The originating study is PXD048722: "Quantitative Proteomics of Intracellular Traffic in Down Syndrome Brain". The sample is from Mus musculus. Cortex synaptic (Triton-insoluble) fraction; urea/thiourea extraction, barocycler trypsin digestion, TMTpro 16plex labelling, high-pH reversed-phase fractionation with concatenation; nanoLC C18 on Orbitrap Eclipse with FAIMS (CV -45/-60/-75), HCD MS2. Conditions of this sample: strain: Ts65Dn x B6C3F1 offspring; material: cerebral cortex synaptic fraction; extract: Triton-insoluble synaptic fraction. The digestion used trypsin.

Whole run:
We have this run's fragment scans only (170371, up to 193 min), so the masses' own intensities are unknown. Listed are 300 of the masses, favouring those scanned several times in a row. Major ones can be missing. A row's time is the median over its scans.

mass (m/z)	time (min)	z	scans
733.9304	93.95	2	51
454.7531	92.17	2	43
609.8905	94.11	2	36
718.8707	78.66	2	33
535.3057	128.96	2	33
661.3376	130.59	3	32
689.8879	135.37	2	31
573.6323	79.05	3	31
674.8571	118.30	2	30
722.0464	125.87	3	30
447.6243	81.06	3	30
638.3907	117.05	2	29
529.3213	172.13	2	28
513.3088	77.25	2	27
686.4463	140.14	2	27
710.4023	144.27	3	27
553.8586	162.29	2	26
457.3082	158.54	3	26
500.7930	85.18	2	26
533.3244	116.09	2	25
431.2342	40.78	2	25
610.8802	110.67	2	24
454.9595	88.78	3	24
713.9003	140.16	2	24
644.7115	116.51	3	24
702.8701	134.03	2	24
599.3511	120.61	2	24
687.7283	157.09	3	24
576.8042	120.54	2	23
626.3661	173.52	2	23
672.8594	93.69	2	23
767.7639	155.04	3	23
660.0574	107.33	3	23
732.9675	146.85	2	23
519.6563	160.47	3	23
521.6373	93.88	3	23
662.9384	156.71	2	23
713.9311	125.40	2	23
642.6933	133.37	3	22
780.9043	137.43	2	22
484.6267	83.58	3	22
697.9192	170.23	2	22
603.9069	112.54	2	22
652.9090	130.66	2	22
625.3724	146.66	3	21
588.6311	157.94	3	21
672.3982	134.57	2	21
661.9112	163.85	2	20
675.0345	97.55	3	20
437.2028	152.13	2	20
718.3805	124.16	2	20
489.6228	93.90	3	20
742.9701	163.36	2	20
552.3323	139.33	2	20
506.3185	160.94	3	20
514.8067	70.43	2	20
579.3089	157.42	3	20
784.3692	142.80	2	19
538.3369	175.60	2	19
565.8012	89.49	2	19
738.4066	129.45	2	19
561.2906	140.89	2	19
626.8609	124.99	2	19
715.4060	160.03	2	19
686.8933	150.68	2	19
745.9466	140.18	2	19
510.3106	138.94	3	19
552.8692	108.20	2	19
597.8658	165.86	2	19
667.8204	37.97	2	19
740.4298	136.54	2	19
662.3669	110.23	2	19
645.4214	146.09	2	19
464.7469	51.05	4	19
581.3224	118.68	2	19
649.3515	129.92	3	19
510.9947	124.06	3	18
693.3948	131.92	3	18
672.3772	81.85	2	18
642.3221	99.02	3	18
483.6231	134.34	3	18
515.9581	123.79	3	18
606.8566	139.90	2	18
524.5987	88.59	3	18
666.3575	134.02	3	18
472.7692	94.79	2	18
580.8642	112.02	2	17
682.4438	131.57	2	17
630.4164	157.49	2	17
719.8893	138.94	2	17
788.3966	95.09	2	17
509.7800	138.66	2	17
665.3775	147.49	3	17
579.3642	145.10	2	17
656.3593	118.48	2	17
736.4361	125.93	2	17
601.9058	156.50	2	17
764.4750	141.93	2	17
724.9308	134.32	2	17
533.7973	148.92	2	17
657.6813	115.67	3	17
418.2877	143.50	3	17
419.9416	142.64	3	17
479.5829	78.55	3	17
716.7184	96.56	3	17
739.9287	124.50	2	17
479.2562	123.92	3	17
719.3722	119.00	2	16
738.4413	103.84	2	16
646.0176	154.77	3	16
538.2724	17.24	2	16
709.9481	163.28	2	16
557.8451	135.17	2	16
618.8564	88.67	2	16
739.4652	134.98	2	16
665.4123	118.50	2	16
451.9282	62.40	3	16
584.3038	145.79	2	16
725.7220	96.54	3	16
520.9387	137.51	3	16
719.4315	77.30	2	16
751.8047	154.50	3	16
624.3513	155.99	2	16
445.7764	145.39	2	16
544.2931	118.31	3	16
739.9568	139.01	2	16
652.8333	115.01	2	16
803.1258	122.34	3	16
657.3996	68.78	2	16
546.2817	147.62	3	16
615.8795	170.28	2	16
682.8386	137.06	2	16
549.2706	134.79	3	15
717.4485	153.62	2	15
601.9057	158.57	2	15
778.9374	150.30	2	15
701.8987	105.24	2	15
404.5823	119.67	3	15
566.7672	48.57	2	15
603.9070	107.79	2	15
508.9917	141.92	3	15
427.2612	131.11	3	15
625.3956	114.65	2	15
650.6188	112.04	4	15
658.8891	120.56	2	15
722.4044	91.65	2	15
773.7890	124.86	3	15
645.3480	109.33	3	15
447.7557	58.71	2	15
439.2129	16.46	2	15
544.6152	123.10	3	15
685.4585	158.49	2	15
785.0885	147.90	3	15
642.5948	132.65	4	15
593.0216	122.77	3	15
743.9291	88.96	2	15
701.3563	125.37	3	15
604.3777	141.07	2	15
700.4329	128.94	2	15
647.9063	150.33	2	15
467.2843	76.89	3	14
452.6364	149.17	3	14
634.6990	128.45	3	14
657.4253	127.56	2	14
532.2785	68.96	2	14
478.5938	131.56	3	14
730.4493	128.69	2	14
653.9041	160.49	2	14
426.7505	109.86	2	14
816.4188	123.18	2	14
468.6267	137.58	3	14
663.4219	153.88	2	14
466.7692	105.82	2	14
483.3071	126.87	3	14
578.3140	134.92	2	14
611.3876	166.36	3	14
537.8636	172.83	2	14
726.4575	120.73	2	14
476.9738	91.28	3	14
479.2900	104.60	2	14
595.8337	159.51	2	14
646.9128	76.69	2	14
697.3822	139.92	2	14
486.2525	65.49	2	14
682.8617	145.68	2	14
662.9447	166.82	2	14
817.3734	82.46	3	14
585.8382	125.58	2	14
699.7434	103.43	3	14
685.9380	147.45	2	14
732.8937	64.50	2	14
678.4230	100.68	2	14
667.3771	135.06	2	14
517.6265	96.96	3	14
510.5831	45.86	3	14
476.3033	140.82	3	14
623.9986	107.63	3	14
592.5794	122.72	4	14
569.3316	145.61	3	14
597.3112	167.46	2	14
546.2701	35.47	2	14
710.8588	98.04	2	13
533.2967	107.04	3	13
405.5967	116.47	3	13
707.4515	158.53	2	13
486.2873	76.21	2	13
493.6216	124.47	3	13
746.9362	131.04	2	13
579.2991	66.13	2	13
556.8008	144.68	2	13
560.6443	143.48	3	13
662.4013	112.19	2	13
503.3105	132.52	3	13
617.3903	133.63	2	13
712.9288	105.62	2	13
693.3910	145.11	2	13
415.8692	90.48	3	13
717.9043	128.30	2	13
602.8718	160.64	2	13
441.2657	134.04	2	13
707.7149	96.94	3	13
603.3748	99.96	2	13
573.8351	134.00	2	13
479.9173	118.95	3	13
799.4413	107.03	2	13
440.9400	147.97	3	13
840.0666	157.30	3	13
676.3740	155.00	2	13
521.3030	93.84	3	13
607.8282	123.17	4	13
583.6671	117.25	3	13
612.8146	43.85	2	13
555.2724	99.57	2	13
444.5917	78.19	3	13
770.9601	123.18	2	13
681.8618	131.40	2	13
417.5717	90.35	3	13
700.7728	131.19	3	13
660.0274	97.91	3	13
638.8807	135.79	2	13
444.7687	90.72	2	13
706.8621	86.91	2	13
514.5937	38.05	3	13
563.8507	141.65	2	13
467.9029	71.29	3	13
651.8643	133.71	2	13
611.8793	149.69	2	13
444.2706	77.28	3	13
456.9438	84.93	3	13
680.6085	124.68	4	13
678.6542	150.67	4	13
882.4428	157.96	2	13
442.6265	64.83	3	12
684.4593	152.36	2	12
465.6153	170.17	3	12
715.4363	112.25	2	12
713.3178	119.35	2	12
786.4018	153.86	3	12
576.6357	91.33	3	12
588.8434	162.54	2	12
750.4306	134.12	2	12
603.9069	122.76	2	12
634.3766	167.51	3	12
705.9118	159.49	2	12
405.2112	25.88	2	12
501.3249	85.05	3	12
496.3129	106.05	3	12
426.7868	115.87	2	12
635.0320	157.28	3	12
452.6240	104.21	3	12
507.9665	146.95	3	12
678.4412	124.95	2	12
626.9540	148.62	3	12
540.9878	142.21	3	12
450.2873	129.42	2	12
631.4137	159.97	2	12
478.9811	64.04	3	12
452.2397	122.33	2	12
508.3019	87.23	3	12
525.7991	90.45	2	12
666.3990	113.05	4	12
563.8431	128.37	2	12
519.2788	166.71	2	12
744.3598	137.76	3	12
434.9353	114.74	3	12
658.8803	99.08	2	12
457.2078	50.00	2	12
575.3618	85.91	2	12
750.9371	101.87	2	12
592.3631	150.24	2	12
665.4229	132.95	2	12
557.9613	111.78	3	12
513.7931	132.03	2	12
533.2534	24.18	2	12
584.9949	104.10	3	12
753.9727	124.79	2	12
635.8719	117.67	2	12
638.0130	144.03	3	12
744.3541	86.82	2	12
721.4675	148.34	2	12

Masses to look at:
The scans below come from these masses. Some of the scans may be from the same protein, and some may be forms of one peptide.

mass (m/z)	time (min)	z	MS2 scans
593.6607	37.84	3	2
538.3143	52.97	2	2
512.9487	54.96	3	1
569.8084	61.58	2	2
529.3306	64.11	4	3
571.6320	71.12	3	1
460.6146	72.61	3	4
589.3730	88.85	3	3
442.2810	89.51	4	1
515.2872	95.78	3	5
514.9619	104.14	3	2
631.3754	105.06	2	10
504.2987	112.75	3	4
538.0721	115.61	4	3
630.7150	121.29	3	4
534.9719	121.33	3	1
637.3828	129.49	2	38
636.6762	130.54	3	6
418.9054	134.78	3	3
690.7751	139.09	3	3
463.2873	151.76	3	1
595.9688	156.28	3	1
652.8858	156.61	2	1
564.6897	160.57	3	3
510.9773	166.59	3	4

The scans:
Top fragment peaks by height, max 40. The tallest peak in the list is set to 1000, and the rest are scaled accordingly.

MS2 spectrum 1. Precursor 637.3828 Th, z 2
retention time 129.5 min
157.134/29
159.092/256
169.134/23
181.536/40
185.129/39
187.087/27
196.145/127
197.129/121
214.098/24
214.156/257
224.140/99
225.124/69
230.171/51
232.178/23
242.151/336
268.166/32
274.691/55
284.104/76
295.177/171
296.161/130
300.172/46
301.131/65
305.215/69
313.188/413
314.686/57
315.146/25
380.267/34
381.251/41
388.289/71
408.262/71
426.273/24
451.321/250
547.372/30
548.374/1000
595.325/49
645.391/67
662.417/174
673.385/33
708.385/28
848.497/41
Peak identities: 451.321 -> y1, 548.374 -> y2, 662.417 -> y3, 848.497 -> y4, 242.151 -> b2, 313.188 -> b3, 426.273 -> b4, 645.391 -> y3-NH3, 224.140 -> b2-H2O, 225.124 -> b2-NH3, 295.177 -> b3-H2O, 296.161 -> b3-NH3, 408.262 -> b4-H2O, 595.325 -> b5-NH3, 708.385 -> b6-H2O, 214.156 -> a2, 157.134 -> internal LA-CO, 185.129 -> internal LA, 300.172 -> internal LW, 301.131 -> internal WN, 159.092 -> imm W, 305.215 -> intact tag
ID: QLALWNPK(tmtpro)
Posterior probability: 0.99
Other contenders: none close
Source protein: Coronin-1C (Coro1c, Q9WUM4)

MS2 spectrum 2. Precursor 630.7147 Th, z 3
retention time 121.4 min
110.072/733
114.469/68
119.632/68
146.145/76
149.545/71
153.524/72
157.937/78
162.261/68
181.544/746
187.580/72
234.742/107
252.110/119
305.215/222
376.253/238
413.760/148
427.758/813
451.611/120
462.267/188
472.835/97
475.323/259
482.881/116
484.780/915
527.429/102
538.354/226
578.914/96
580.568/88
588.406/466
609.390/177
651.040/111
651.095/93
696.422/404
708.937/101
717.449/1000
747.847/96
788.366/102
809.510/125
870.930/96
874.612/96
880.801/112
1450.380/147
Peak identities: 538.354 -> y2, 609.390 -> y3, 696.422 -> y4, 809.510 -> y5, 376.253 -> b1, 475.323 -> b2, 588.406 -> b3, 717.449 -> b4, 427.758 -> b5++, 484.780 -> b6++, 252.110 -> internal HN, 110.072 -> imm H, 305.215 -> intact tag
ID: (tmtpro)-AVIEHNLLSASK(tmtpro)
Posterior probability: 0.99
Other contenders: none close
Source protein: COP9 signalosome complex subunit 4 (Cops4, O88544)

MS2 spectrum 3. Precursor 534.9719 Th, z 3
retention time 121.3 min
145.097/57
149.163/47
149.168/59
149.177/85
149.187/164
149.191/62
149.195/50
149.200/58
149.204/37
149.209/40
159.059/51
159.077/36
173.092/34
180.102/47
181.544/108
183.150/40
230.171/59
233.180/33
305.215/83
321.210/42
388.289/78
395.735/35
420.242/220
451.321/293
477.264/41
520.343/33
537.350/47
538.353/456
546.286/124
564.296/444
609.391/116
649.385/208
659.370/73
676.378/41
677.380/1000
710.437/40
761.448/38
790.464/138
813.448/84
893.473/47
Peak identities: 451.321 -> y1, 538.353 -> y2, 609.391 -> y3, 710.437 -> y4, 813.448 -> y5, 420.242 -> b1, 477.264 -> b2, 564.296 -> b3, 677.380 -> b4, 790.464 -> b5, 893.473 -> b6, 520.343 -> y2-H2O, 546.286 -> b3-H2O, 659.370 -> b4-H2O, 649.385 -> a4, 145.097 -> internal TA-CO, 159.077 -> internal AS, 173.092 -> internal TA, 305.215 -> intact tag
ID: (tmtpro)-N(deam)GSLICTASK(tmtpro)
Posterior probability: 0.99
Other contenders: none close
Source protein: Coronin-1C (Coro1c, Q9WUM4)

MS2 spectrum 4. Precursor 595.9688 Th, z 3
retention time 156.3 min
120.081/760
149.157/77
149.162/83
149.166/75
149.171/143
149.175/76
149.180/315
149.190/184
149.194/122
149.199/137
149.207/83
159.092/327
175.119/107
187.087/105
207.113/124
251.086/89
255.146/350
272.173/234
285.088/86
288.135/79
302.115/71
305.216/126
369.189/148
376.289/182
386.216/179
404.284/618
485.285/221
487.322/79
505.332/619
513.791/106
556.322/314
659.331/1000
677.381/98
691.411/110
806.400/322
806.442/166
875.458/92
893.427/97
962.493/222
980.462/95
Peak identities: 175.119 -> y1, 272.173 -> y2, 386.216 -> y3, 485.285 -> y4, 556.322 -> y5, 659.331 -> y6, 806.400 -> y7, 893.427 -> y8, 980.462 -> y9, 404.284 -> b1, 505.332 -> b2, 691.411 -> b3, 806.442 -> b4, 255.146 -> y2-NH3, 369.189 -> y3-NH3, 487.322 -> b2-H2O, 875.458 -> b5-H2O, 962.493 -> b6-H2O, 376.289 -> a1, 251.086 -> internal FC, 288.135 -> internal TW, 302.115 -> internal WD, 120.081 -> imm F, 159.092 -> imm W, 305.216 -> intact tag
ID: (tmtpro)-VTWDSSFCAVNPR
Posterior probability: 0.99
Other contenders: none close
Source protein: Coronin-1C (Coro1c, Q9WUM4)

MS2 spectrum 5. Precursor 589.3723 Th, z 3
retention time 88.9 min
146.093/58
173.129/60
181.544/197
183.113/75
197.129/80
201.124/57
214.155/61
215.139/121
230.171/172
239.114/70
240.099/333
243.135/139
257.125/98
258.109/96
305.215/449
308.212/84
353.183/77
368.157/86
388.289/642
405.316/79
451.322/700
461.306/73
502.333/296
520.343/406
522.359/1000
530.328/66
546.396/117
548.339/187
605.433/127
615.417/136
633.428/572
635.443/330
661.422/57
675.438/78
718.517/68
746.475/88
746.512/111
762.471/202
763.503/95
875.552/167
Peak identities: 451.322 -> y1, 522.359 -> y2, 635.443 -> y3, 763.503 -> y4, 201.124 -> b2, 633.428 -> b3, 746.512 -> b4, 875.552 -> b5, 746.475 -> y4-NH3, 183.113 -> b2-H2O, 615.417 -> b3-H2O, 308.212 -> b3-H2O++, 173.129 -> a2, 605.433 -> a3, 718.517 -> a4, 215.139 -> internal LE-CO, 240.099 -> internal EQ-H2O, 243.135 -> internal LE, 257.125 -> internal QQ, 258.109 -> internal EQ, 502.333 -> internal SK(tmtpro)-H2O, 520.343 -> internal SK(tmtpro), 546.396 -> internal K(tmtpro)L, 675.438 -> internal K(tmtpro)LE, 762.471 -> internal SK(tmtpro)LE, 305.215 -> intact tag
ID: ISK(tmtpro)LEQQLAK(tmtpro)
Posterior probability: 0.99
Other contenders: none close
Source protein: Coronin-1C (Coro1c, Q9WUM4)

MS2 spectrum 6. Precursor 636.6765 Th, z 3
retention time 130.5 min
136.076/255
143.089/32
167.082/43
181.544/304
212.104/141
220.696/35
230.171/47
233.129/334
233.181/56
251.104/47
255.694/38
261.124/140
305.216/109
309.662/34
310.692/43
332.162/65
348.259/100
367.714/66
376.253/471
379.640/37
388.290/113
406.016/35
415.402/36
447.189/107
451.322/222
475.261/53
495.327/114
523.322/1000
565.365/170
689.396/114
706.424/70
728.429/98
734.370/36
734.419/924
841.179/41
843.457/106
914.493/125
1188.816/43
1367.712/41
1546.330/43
Peak identities: 451.322 -> y1, 565.365 -> y2, 728.429 -> y3, 843.457 -> y4, 914.493 -> y5, 376.253 -> b1, 523.322 -> b2, 734.419 -> b4, 348.259 -> a1, 495.327 -> a2, 706.424 -> a4, 212.104 -> internal PN, 233.129 -> internal PY-CO, 261.124 -> internal PY, 332.162 -> internal PYA, 447.189 -> internal PYAD, 136.076 -> imm Y, 305.216 -> intact tag
ID: (tmtpro)-AFPNPYADYNK(tmtpro)
Posterior probability: 0.99
Other contenders: none close
Source protein: Glutathione S-transferase LANCL1 (Lancl1, O89112)

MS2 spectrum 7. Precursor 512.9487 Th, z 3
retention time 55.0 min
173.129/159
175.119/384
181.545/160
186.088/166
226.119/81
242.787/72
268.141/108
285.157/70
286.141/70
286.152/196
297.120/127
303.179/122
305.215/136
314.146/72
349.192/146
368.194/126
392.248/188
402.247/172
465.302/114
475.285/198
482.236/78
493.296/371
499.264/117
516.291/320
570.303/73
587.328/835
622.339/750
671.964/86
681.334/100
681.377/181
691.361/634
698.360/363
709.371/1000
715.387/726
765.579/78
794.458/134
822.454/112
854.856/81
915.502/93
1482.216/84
Peak identities: 175.119 -> y1, 303.179 -> y2, 402.247 -> y3, 516.291 -> y4, 587.328 -> y5, 715.387 -> y6, 915.502 -> y8, 392.248 -> b1, 493.296 -> b2, 622.339 -> b3, 709.371 -> b4, 822.454 -> b5, 286.152 -> y2-NH3, 499.264 -> y4-NH3, 570.303 -> y5-NH3, 698.360 -> y6-NH3, 475.285 -> b2-H2O, 691.361 -> b4-H2O, 465.302 -> a2, 681.377 -> a4, 794.458 -> a5, 186.088 -> internal AN, 285.157 -> internal ANV, 314.146 -> internal QAN, 305.215 -> intact tag
ID: (tmtpro)-STESLQANVQR
Posterior probability: 0.99
Other contenders: none close
Source protein: Large ribosomal subunit protein eL13 (Rpl13, P47963)

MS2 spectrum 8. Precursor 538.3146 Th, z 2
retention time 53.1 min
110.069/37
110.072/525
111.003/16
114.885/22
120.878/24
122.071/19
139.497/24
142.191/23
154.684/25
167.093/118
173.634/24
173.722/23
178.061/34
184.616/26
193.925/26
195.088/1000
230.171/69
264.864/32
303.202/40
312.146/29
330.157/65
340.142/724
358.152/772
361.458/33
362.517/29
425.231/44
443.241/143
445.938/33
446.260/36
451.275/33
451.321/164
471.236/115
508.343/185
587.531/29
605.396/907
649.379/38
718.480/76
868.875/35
Peak identities: 451.321 -> y1, 508.343 -> y2, 605.396 -> y3, 718.480 -> y4, 195.088 -> b2, 358.152 -> b3, 471.236 -> b4, 340.142 -> b3-H2O, 167.093 -> a2, 330.157 -> a3, 443.241 -> a4, 110.072 -> imm H
ID: HGYIPGK(tmtpro)
Posterior probability: 0.98
Other contenders: none close
Source protein: Coronin-1C (Coro1c, Q9WUM4)

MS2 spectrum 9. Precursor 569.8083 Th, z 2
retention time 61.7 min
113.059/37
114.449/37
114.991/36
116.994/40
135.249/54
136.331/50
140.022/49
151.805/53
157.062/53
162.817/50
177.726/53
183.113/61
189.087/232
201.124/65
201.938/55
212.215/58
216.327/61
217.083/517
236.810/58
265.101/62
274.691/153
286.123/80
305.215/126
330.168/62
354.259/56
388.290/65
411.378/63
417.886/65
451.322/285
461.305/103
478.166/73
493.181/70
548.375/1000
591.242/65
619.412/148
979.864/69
Peak identities: 451.322 -> y1, 548.375 -> y2, 619.412 -> y3, 217.083 -> b2, 330.168 -> b3, 591.242 -> b6, 189.087 -> a2, 183.113 -> internal LS-H2O, 201.124 -> internal LS, 305.215 -> intact tag
ID: SELSCAPK(tmtpro)
Posterior probability: 0.98
Other contenders: none close
Source protein: Coronin-1C (Coro1c, Q9WUM4)

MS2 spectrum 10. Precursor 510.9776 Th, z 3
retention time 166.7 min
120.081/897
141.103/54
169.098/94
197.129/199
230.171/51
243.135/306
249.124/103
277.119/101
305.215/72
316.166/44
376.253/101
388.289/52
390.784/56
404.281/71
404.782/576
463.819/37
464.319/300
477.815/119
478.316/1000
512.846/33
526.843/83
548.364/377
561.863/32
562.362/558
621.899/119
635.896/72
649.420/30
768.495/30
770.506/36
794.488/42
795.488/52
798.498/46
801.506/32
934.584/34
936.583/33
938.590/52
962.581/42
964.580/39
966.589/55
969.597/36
Peak identities: 376.253 -> b1, 404.782 -> b2++, 478.316 -> b3++, 526.843 -> b4++, 562.362 -> b5++, 635.896 -> b6++, 243.135 -> y2-H2O, 141.103 -> internal PA-CO, 169.098 -> internal PA, 249.124 -> internal FE-CO, 277.119 -> internal FE, 316.166 -> internal FPA, 120.081 -> imm F, 305.215 -> intact tag
ID: (tmtpro)-AK(tmtpro)FPAFEL
Posterior probability: 0.99
Other contenders: none close
Source protein: Glutathione S-transferase LANCL1 (Lancl1, O89112)

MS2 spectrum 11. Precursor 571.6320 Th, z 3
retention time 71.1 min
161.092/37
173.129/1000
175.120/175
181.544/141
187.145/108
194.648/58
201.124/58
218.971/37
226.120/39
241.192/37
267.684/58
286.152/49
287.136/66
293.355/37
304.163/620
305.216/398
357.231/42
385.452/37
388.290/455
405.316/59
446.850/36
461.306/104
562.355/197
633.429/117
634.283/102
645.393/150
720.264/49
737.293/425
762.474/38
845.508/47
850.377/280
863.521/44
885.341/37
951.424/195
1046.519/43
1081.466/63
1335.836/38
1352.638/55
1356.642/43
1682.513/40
Peak identities: 175.120 -> y1, 304.163 -> y2, 634.283 -> y5, 737.293 -> y6, 850.377 -> y7, 951.424 -> y8, 201.124 -> b2, 633.429 -> b3, 762.474 -> b4, 863.521 -> b5, 286.152 -> y2-H2O, 287.136 -> y2-NH3, 720.264 -> y6-NH3, 845.508 -> b5-H2O, 173.129 -> a2, 562.355 -> internal K(tmtpro)E, 305.216 -> intact tag
ID: SIK(tmtpro)ETICSQDER
Posterior probability: 0.99
Other contenders: none close
Source protein: Coronin-1C (Coro1c, Q9WUM4)

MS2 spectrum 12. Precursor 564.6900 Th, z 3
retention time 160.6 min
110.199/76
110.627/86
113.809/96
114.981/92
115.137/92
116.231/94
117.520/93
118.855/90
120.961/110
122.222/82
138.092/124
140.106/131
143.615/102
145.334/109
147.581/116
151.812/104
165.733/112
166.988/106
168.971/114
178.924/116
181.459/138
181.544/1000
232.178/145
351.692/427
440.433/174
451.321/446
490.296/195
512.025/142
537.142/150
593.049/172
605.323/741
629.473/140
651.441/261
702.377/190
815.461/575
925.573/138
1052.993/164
Peak identities: 451.321 -> y1, 651.441 -> y3, 490.296 -> b2, 605.323 -> b3, 702.377 -> b4, 815.461 -> b5
ID: (tmtpro)-NADPILISLK(tmtpro)
Posterior probability: 0.99
Other contenders: none close
Source protein: Coronin-1C (Coro1c, Q9WUM4)

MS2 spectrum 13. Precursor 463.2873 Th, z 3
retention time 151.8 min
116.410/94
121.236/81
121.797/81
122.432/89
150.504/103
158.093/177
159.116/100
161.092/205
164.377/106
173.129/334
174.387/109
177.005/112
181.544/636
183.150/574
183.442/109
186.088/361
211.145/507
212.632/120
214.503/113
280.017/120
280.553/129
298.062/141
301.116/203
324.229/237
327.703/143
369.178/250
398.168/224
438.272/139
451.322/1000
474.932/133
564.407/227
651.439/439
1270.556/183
Compared with scan 12, this peptide measures about 304.21 Da lighter. Recurring here: that scan's y1 and y3. Shifted by that mass: that scan's b2 to 186.088, b3 to 301.116, b4 to 398.168.
Peak identities: 451.322 -> y1, 564.407 -> y2, 651.439 -> y3, 186.088 -> b2, 301.116 -> b3, 398.168 -> b4, 158.093 -> a2, 324.229 -> internal PIL
ID: NADPILISLK(tmtpro)
Posterior probability: 0.99
Other contenders: none close
Source protein: Coronin-1C (Coro1c, Q9WUM4)

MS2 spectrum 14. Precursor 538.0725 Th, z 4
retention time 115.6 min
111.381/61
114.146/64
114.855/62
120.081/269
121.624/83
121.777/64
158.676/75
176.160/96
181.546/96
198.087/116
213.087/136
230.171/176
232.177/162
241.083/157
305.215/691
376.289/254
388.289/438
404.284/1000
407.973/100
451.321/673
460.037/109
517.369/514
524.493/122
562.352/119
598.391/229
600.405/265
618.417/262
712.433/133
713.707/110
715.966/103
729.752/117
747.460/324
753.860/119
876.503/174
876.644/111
Peak identities: 451.321 -> y1, 598.391 -> y2, 712.433 -> y3, 404.284 -> b1, 517.369 -> b2, 618.417 -> b3, 747.460 -> b4, 876.503 -> b5, 600.405 -> b3-H2O, 376.289 -> a1, 562.352 -> internal EK(tmtpro), 120.081 -> imm F, 305.215 -> intact tag
ID: (tmtpro)-VITEEEK(tmtpro)NFK(tmtpro)
Posterior probability: 0.99
Other contenders: none close
Source protein: Large ribosomal subunit protein eL13 (Rpl13, P47963)

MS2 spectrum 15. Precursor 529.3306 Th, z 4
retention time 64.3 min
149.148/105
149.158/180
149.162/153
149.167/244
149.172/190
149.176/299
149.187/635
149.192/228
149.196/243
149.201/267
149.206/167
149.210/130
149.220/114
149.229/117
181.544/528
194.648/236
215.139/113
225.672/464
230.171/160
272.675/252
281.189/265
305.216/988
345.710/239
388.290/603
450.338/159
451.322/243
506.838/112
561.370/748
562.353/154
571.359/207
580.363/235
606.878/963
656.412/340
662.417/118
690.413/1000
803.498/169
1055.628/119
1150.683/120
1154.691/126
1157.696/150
Peak identities: 451.322 -> y1, 580.363 -> y2, 506.838 -> y3++, 571.359 -> y4++, 606.878 -> y5++, 656.412 -> y6++, 561.370 -> b2, 281.189 -> b2++, 690.413 -> b3, 345.710 -> b3++, 803.498 -> b4, 562.353 -> y2-H2O, 272.675 -> b2-NH3++, 662.417 -> a3, 305.216 -> intact tag
ID: K(tmtpro)QEIVAEK(tmtpro)EK(tmtpro)
Posterior probability: 0.98
Other contenders: none close
Source protein: Coronin-1C (Coro1c, Q9WUM4)

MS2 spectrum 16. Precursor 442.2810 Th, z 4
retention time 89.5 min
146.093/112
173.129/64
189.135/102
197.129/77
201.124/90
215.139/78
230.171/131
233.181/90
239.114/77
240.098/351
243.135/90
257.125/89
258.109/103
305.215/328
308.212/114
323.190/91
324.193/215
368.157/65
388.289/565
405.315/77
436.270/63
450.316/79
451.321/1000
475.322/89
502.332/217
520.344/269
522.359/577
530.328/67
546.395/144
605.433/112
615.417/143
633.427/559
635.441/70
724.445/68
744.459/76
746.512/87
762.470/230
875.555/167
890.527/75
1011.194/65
The same neutral mass as scan 5, in a different charge state. Shared peaks include scan 5's b2, b3, b4, b5, y1, y2 and y3.
Peak identities: 451.321 -> y1, 522.359 -> y2, 635.441 -> y3, 201.124 -> b2, 633.427 -> b3, 746.512 -> b4, 875.555 -> b5, 615.417 -> b3-H2O, 308.212 -> b3-H2O++, 173.129 -> a2, 605.433 -> a3, 215.139 -> internal LE-CO, 240.098 -> internal EQ-H2O, 243.135 -> internal LE, 257.125 -> internal QQ, 258.109 -> internal EQ, 502.332 -> internal SK(tmtpro)-H2O, 520.344 -> internal SK(tmtpro), 546.395 -> internal K(tmtpro)L, 762.470 -> internal SK(tmtpro)LE, 305.215 -> intact tag
ID: ISK(tmtpro)LEQQLAK(tmtpro)
Posterior probability: 0.99
Other contenders: none close
Source protein: Coronin-1C (Coro1c, Q9WUM4)

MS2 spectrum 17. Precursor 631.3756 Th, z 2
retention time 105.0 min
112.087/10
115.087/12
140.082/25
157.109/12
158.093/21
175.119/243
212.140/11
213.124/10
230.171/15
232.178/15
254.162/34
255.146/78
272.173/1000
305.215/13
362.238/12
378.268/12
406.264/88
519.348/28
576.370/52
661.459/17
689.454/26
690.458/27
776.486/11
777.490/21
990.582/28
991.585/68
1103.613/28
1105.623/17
Peak identities: 175.119 -> y1, 272.173 -> y2, 406.264 -> b1, 519.348 -> b2, 576.370 -> b3, 689.454 -> b4, 776.486 -> b5, 990.582 -> b7, 157.109 -> y1-H2O, 158.093 -> y1-NH3, 254.162 -> y2-H2O, 255.146 -> y2-NH3, 378.268 -> a1, 661.459 -> a4, 112.087 -> imm R-NH3, 305.215 -> intact tag
ID: (tmtpro)-TIGISVDPR
Posterior probability: 0.99
Other contenders: none close
Source protein: Large ribosomal subunit protein eL13 (Rpl13, P47963)

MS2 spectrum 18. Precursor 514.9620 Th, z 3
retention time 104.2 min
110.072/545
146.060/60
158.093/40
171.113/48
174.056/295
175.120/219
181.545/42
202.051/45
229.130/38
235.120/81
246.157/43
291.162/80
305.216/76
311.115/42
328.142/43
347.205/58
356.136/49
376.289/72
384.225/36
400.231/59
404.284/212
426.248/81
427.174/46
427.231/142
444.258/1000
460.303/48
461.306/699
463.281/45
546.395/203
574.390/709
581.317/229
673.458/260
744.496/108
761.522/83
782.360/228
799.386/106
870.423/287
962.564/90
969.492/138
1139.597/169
Peak identities: 175.120 -> y1, 246.157 -> y2, 347.205 -> y3, 444.258 -> y4, 581.317 -> y5, 291.162 -> y5++, 799.386 -> y6, 870.423 -> y7, 969.492 -> y8, 1139.597 -> y10, 404.284 -> b1, 461.306 -> b2, 574.390 -> b3, 673.458 -> b4, 744.496 -> b5, 962.564 -> b6, 158.093 -> y1-NH3, 229.130 -> y2-NH3, 426.248 -> y4-H2O, 427.231 -> y4-NH3, 782.360 -> y6-NH3, 376.289 -> a1, 546.395 -> a3, 171.113 -> internal GI, 235.120 -> internal HP, 328.142 -> internal W(diox)H-CO, 356.136 -> internal W(diox)H, 427.174 -> internal AW(diox)H, 110.072 -> imm H, 305.216 -> intact tag
ID: (tmtpro)-VGIVAW(diox)HPTAR
Posterior probability: 0.90
Other contenders: none close
Source protein: Coronin-1C (Coro1c, Q9WUM4)

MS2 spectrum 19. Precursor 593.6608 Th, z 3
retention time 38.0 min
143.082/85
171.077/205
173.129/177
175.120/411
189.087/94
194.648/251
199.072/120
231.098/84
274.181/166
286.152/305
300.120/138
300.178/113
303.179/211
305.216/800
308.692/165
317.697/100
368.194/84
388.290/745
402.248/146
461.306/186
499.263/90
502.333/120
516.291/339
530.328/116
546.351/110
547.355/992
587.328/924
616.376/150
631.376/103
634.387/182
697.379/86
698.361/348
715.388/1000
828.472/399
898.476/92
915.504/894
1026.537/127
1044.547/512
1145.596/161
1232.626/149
Relative to scan 7, the neutral mass is about 242.14 Da heavier. The peaks in common include scan 7's y1, y2, y3, y4, y5, y6 and y8. Moved by the same mass: scan 7's b1 to 634.387 (b3 here).
Peak identities: 175.120 -> y1, 303.179 -> y2, 402.248 -> y3, 516.291 -> y4, 587.328 -> y5, 715.388 -> y6, 828.472 -> y7, 915.504 -> y8, 1044.547 -> y9, 1145.596 -> y10, 1232.626 -> y11, 547.355 -> b2, 274.181 -> b2++, 634.387 -> b3, 317.697 -> b3++, 286.152 -> y2-NH3, 499.263 -> y4-NH3, 698.361 -> y6-NH3, 898.476 -> y8-NH3, 1026.537 -> y9-H2O, 530.328 -> b2-NH3, 616.376 -> b3-H2O, 308.692 -> b3-H2O++, 171.077 -> internal ST-H2O, 189.087 -> internal ST, 231.098 -> internal TE, 305.216 -> intact tag
ID: NK(tmtpro)STESLQANVQR
Posterior probability: 0.99
Other contenders: none close
Source protein: Large ribosomal subunit protein eL13 (Rpl13, P47963)

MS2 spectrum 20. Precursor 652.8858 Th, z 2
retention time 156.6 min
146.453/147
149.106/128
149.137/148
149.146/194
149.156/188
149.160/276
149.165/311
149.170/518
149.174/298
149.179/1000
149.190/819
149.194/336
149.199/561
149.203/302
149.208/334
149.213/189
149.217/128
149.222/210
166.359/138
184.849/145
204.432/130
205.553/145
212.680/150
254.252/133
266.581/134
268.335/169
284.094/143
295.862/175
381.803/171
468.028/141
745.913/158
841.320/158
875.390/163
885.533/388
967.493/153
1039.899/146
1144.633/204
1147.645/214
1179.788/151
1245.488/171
Peak identities: no assignments
ID: no reliable match

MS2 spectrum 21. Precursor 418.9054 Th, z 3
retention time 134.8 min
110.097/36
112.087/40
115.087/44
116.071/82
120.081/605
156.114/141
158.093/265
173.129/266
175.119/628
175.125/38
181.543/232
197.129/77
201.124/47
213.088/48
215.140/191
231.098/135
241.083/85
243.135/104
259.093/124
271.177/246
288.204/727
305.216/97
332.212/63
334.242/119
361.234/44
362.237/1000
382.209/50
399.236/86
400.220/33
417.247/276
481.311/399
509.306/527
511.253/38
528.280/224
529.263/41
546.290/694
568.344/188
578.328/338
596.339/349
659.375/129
Peak identities: 175.119 -> y1, 288.204 -> y2, 417.247 -> y3, 546.290 -> y4, 659.375 -> y5, 362.237 -> b1, 509.306 -> b2, 596.339 -> b3, 158.093 -> y1-NH3, 271.177 -> y2-NH3, 399.236 -> y3-H2O, 400.220 -> y3-NH3, 528.280 -> y4-H2O, 529.263 -> y4-NH3, 578.328 -> b3-H2O, 334.242 -> a1, 481.311 -> a2, 568.344 -> a3, 173.129 -> internal SL-CO, 201.124 -> internal SL, 215.140 -> internal LE-CO, 231.098 -> internal EE-CO, 241.083 -> internal EE-H2O, 243.135 -> internal LE, 259.093 -> internal EE, 112.087 -> imm R-NH3, 120.081 -> imm F, 305.216 -> intact tag
ID: (tmtpro)-GFSLEELR
Posterior probability: 0.99
Other contenders: none close
Source protein: Large ribosomal subunit protein eL13 (Rpl13, P47963)

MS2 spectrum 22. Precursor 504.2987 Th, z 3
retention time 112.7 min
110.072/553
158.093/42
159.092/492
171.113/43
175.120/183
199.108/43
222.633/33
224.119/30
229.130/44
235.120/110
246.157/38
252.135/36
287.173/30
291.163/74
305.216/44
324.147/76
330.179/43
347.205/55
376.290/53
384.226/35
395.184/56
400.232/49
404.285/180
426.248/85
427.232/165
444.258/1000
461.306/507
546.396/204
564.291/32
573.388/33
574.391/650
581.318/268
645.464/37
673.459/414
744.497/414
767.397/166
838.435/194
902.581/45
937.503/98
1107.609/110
Compared with scan 18, this peptide measures about 31.99 Da lighter. Recurring here: scan 18's b4, b5, y1, y2, y3, y4, y5 and y5++. Shifted by that mass: that scan's y6 to 767.397, y7 to 838.435, y8 to 937.503, y10 to 1107.609.
Peak identities: 175.120 -> y1, 246.157 -> y2, 347.205 -> y3, 444.258 -> y4, 222.633 -> y4++, 581.318 -> y5, 291.163 -> y5++, 767.397 -> y6, 838.435 -> y7, 937.503 -> y8, 1107.609 -> y10, 404.285 -> b1, 461.306 -> b2, 574.391 -> b3, 673.459 -> b4, 744.497 -> b5, 158.093 -> y1-NH3, 229.130 -> y2-NH3, 330.179 -> y3-NH3, 426.248 -> y4-H2O, 427.232 -> y4-NH3, 564.291 -> y5-NH3, 376.290 -> a1, 546.396 -> a3, 645.464 -> a4, 171.113 -> internal GI, 199.108 -> internal PT, 235.120 -> internal HP, 324.147 -> internal WH, 395.184 -> internal AWH, 110.072 -> imm H, 159.092 -> imm W, 305.216 -> intact tag
ID: (tmtpro)-VGIVAWHPTAR
Posterior probability: 0.99
Other contenders: none close
Source protein: Coronin-1C (Coro1c, Q9WUM4)

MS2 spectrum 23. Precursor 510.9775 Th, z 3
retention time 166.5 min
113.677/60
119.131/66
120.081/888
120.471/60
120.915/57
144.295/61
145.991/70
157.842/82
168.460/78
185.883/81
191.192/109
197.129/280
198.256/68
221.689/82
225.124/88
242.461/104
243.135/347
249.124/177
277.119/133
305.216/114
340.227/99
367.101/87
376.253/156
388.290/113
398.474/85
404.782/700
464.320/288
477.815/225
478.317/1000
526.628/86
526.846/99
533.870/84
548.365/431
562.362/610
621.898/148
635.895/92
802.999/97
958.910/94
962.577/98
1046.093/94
Same precursor as scan 10 and at about the same time. The peaks in common include scan 10's b1, b2++, b3++, b4++, b5++ and b6++.
Peak identities: 376.253 -> b1, 404.782 -> b2++, 478.317 -> b3++, 526.846 -> b4++, 562.362 -> b5++, 635.895 -> b6++, 243.135 -> y2-H2O, 249.124 -> internal FE-CO, 277.119 -> internal FE, 120.081 -> imm F, 305.216 -> intact tag
ID: (tmtpro)-AK(tmtpro)FPAFEL
Posterior probability: 0.98
Other contenders: none close
Source protein: Glutathione S-transferase LANCL1 (Lancl1, O89112)

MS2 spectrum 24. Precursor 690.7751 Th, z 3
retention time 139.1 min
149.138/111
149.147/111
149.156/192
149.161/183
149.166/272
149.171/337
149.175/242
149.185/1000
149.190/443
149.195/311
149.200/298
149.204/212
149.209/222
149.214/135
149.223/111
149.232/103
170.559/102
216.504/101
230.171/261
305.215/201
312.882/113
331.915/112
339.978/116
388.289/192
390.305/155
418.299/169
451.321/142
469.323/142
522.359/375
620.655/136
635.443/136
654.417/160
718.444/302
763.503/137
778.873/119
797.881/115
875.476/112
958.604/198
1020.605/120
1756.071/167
Relative to scan 5, the neutral mass is about 304.21 Da heavier. Shared peaks include that scan's y1, y2, y3 and y4.
Peak identities: 451.321 -> y1, 522.359 -> y2, 635.443 -> y3, 763.503 -> y4, 1020.605 -> y6, 418.299 -> b1, 469.323 -> b3++, 654.417 -> b6++, 718.444 -> b7++, 390.305 -> a1, 305.215 -> intact tag
ID: (tmtpro)-ISK(tmtpro)LEQQLAK(tmtpro)
Posterior probability: 0.99
Other contenders: none close
Source protein: Coronin-1C (Coro1c, Q9WUM4)

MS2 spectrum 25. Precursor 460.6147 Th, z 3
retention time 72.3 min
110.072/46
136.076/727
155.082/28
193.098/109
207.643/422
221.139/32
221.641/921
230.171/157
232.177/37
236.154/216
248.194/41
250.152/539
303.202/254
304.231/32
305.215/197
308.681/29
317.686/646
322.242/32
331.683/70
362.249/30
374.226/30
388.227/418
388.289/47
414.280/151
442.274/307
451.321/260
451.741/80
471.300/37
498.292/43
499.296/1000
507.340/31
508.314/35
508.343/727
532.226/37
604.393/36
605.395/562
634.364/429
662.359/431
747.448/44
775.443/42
Against scan 8, the neutral mass is about 304.21 Da heavier. Recurring here: that scan's y1, y2 and y3. Shifted by that mass: that scan's b2 to 499.296, b3 to 662.359, b4 to 775.443.
Peak identities: 451.321 -> y1, 508.343 -> y2, 605.395 -> y3, 303.202 -> y3++, 442.274 -> b1, 221.641 -> b1++, 499.296 -> b2, 250.152 -> b2++, 662.359 -> b3, 331.683 -> b3++, 775.443 -> b4, 388.227 -> b4++, 414.280 -> a1, 471.300 -> a2, 634.364 -> a3, 747.448 -> a4, 155.082 -> internal PG, 110.072 -> imm H, 136.076 -> imm Y, 305.215 -> intact tag
ID: (tmtpro)-HGYIPGK(tmtpro)
Posterior probability: 0.99
Other contenders: none close
Source protein: Coronin-1C (Coro1c, Q9WUM4)

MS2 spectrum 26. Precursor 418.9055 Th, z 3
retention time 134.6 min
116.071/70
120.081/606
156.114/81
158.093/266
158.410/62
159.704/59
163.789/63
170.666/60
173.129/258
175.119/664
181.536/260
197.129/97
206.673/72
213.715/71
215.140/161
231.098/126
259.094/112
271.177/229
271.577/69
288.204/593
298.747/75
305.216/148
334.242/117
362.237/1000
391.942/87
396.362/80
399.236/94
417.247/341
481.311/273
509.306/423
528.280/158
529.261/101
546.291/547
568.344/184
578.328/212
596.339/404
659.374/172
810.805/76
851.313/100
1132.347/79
Same precursor as scan 21 and at about the same time. The peaks in common include that scan's b1, b2, b3, y1, y2, y3, y4 and y5.
Peak identities: 175.119 -> y1, 288.204 -> y2, 417.247 -> y3, 546.291 -> y4, 659.374 -> y5, 362.237 -> b1, 509.306 -> b2, 596.339 -> b3, 158.093 -> y1-NH3, 271.177 -> y2-NH3, 399.236 -> y3-H2O, 528.280 -> y4-H2O, 529.261 -> y4-NH3, 578.328 -> b3-H2O, 334.242 -> a1, 481.311 -> a2, 568.344 -> a3, 231.098 -> internal EE-CO, 259.094 -> internal EE, 120.081 -> imm F, 305.216 -> intact tag
ID: (tmtpro)-GFSLEELR
Posterior probability: 0.99
Other contenders: none close
Source protein: Large ribosomal subunit protein eL13 (Rpl13, P47963)

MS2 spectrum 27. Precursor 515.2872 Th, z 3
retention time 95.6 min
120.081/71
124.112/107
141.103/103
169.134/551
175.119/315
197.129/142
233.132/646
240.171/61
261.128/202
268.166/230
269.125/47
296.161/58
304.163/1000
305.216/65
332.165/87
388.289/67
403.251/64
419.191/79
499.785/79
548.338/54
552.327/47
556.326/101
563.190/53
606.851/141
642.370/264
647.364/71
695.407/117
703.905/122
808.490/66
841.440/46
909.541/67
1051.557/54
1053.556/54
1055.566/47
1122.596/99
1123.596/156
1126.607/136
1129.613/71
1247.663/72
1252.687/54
Peak identities: 175.119 -> y1, 304.163 -> y2, 419.191 -> y3, 499.785 -> y5++, 556.326 -> y6++, 606.851 -> y7++, 642.370 -> y8++, 261.128 -> b2, 332.165 -> b3, 197.129 -> b2-CH4SO, 268.166 -> b3-CH4SO, 233.132 -> a2, 548.338 -> internal K(tmtpro)D, 695.407 -> internal FK(tmtpro)D, 808.490 -> internal LFK(tmtpro)D, 120.081 -> imm F, 305.216 -> intact tag
ID: M(ox)LATLFK(tmtpro)DER
Posterior probability: 0.99
Other contenders: none close
Source protein: COP9 signalosome complex subunit 4 (Cops4, O88544)

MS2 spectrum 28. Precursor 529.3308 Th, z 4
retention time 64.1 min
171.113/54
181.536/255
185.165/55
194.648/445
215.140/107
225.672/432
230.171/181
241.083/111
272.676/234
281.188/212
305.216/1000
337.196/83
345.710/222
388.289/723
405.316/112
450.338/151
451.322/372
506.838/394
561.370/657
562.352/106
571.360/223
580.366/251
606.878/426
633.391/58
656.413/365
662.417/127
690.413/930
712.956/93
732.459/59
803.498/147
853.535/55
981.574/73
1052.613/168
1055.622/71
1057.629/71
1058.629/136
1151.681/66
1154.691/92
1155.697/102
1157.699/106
The same precursor as scan 15 and at about the same time. Recurring here: that scan's b3++, b4, y1, y2, y3++, y4++, y5++ and y6++.
Peak identities: 451.322 -> y1, 580.366 -> y2, 506.838 -> y3++, 571.360 -> y4++, 606.878 -> y5++, 656.413 -> y6++, 712.956 -> y7++, 561.370 -> b2, 281.188 -> b2++, 690.413 -> b3, 345.710 -> b3++, 803.498 -> b4, 562.352 -> y2-H2O, 272.676 -> b2-NH3++, 337.196 -> b3-NH3++, 405.316 -> a1, 662.417 -> a3, 171.113 -> internal VA, 633.391 -> internal AEK(tmtpro), 732.459 -> internal VAEK(tmtpro), 305.216 -> intact tag
ID: K(tmtpro)QEIVAEK(tmtpro)EK(tmtpro)
Posterior probability: 0.99
Other contenders: none close
Source protein: Coronin-1C (Coro1c, Q9WUM4)

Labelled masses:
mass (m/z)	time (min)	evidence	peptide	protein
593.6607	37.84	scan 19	NK(tmtpro)STESLQANVQR	Rpl13
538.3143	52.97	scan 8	HGYIPGK(tmtpro)	Coro1c
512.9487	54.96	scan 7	(tmtpro)-STESLQANVQR	Rpl13
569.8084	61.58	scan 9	SELSCAPK(tmtpro)	Coro1c
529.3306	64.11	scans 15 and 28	K(tmtpro)QEIVAEK(tmtpro)EK(tmtpro)	Coro1c
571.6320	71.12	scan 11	SIK(tmtpro)ETICSQDER	Coro1c
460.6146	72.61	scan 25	(tmtpro)-HGYIPGK(tmtpro)	Coro1c
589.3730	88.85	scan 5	ISK(tmtpro)LEQQLAK(tmtpro)	Coro1c
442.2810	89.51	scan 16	ISK(tmtpro)LEQQLAK(tmtpro)	Coro1c
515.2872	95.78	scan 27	M(ox)LATLFK(tmtpro)DER	Cops4
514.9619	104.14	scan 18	(tmtpro)-VGIVAW(diox)HPTAR	Coro1c
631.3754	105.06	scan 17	(tmtpro)-TIGISVDPR	Rpl13
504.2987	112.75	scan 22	(tmtpro)-VGIVAWHPTAR	Coro1c
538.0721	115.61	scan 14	(tmtpro)-VITEEEK(tmtpro)NFK(tmtpro)	Rpl13
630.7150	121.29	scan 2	(tmtpro)-AVIEHNLLSASK(tmtpro)	Cops4
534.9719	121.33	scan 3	(tmtpro)-N(deam)GSLICTASK(tmtpro)	Coro1c
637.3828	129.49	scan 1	QLALWNPK(tmtpro)	Coro1c
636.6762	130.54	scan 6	(tmtpro)-AFPNPYADYNK(tmtpro)	Lancl1
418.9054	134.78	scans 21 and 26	(tmtpro)-GFSLEELR	Rpl13
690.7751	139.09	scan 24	(tmtpro)-ISK(tmtpro)LEQQLAK(tmtpro)	Coro1c
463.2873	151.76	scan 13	NADPILISLK(tmtpro)	Coro1c
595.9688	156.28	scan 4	(tmtpro)-VTWDSSFCAVNPR	Coro1c
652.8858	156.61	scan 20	unlabelled	-
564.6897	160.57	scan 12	(tmtpro)-NADPILISLK(tmtpro)	Coro1c
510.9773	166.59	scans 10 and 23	(tmtpro)-AK(tmtpro)FPAFEL	Lancl1

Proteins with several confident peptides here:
- Scans 1, 3, 4, 5, 8, 9, 11, 12, 13, 15, 16, 18, 22, 24, 25 and 28: 10 peptides of Coronin-1C (Coro1c, Q9WUM4). These scans cover residues 32-44, 133-143, 185-194, 205-214, 244-251, 382-398, 420-427 and 450-471 of its 474 residues.
- Scans 2 and 27: 2 peptides of COP9 signalosome complex subunit 4 (Cops4, O88544). These scans cover residues 245-254 and 303-314 of its 406 residues.
- Scans 6, 10 and 23: 2 peptides of Glutathione S-transferase LANCL1 (Lancl1, O89112). These scans cover residues 5-15 and 392-399 of its 399 residues.
- Scans 7, 14, 17, 19, 21 and 26: 5 peptides of Large ribosomal subunit protein eL13 (Rpl13, P47963). These scans cover residues 75-82, 93-101, 104-116 and 168-177 of its 211 residues.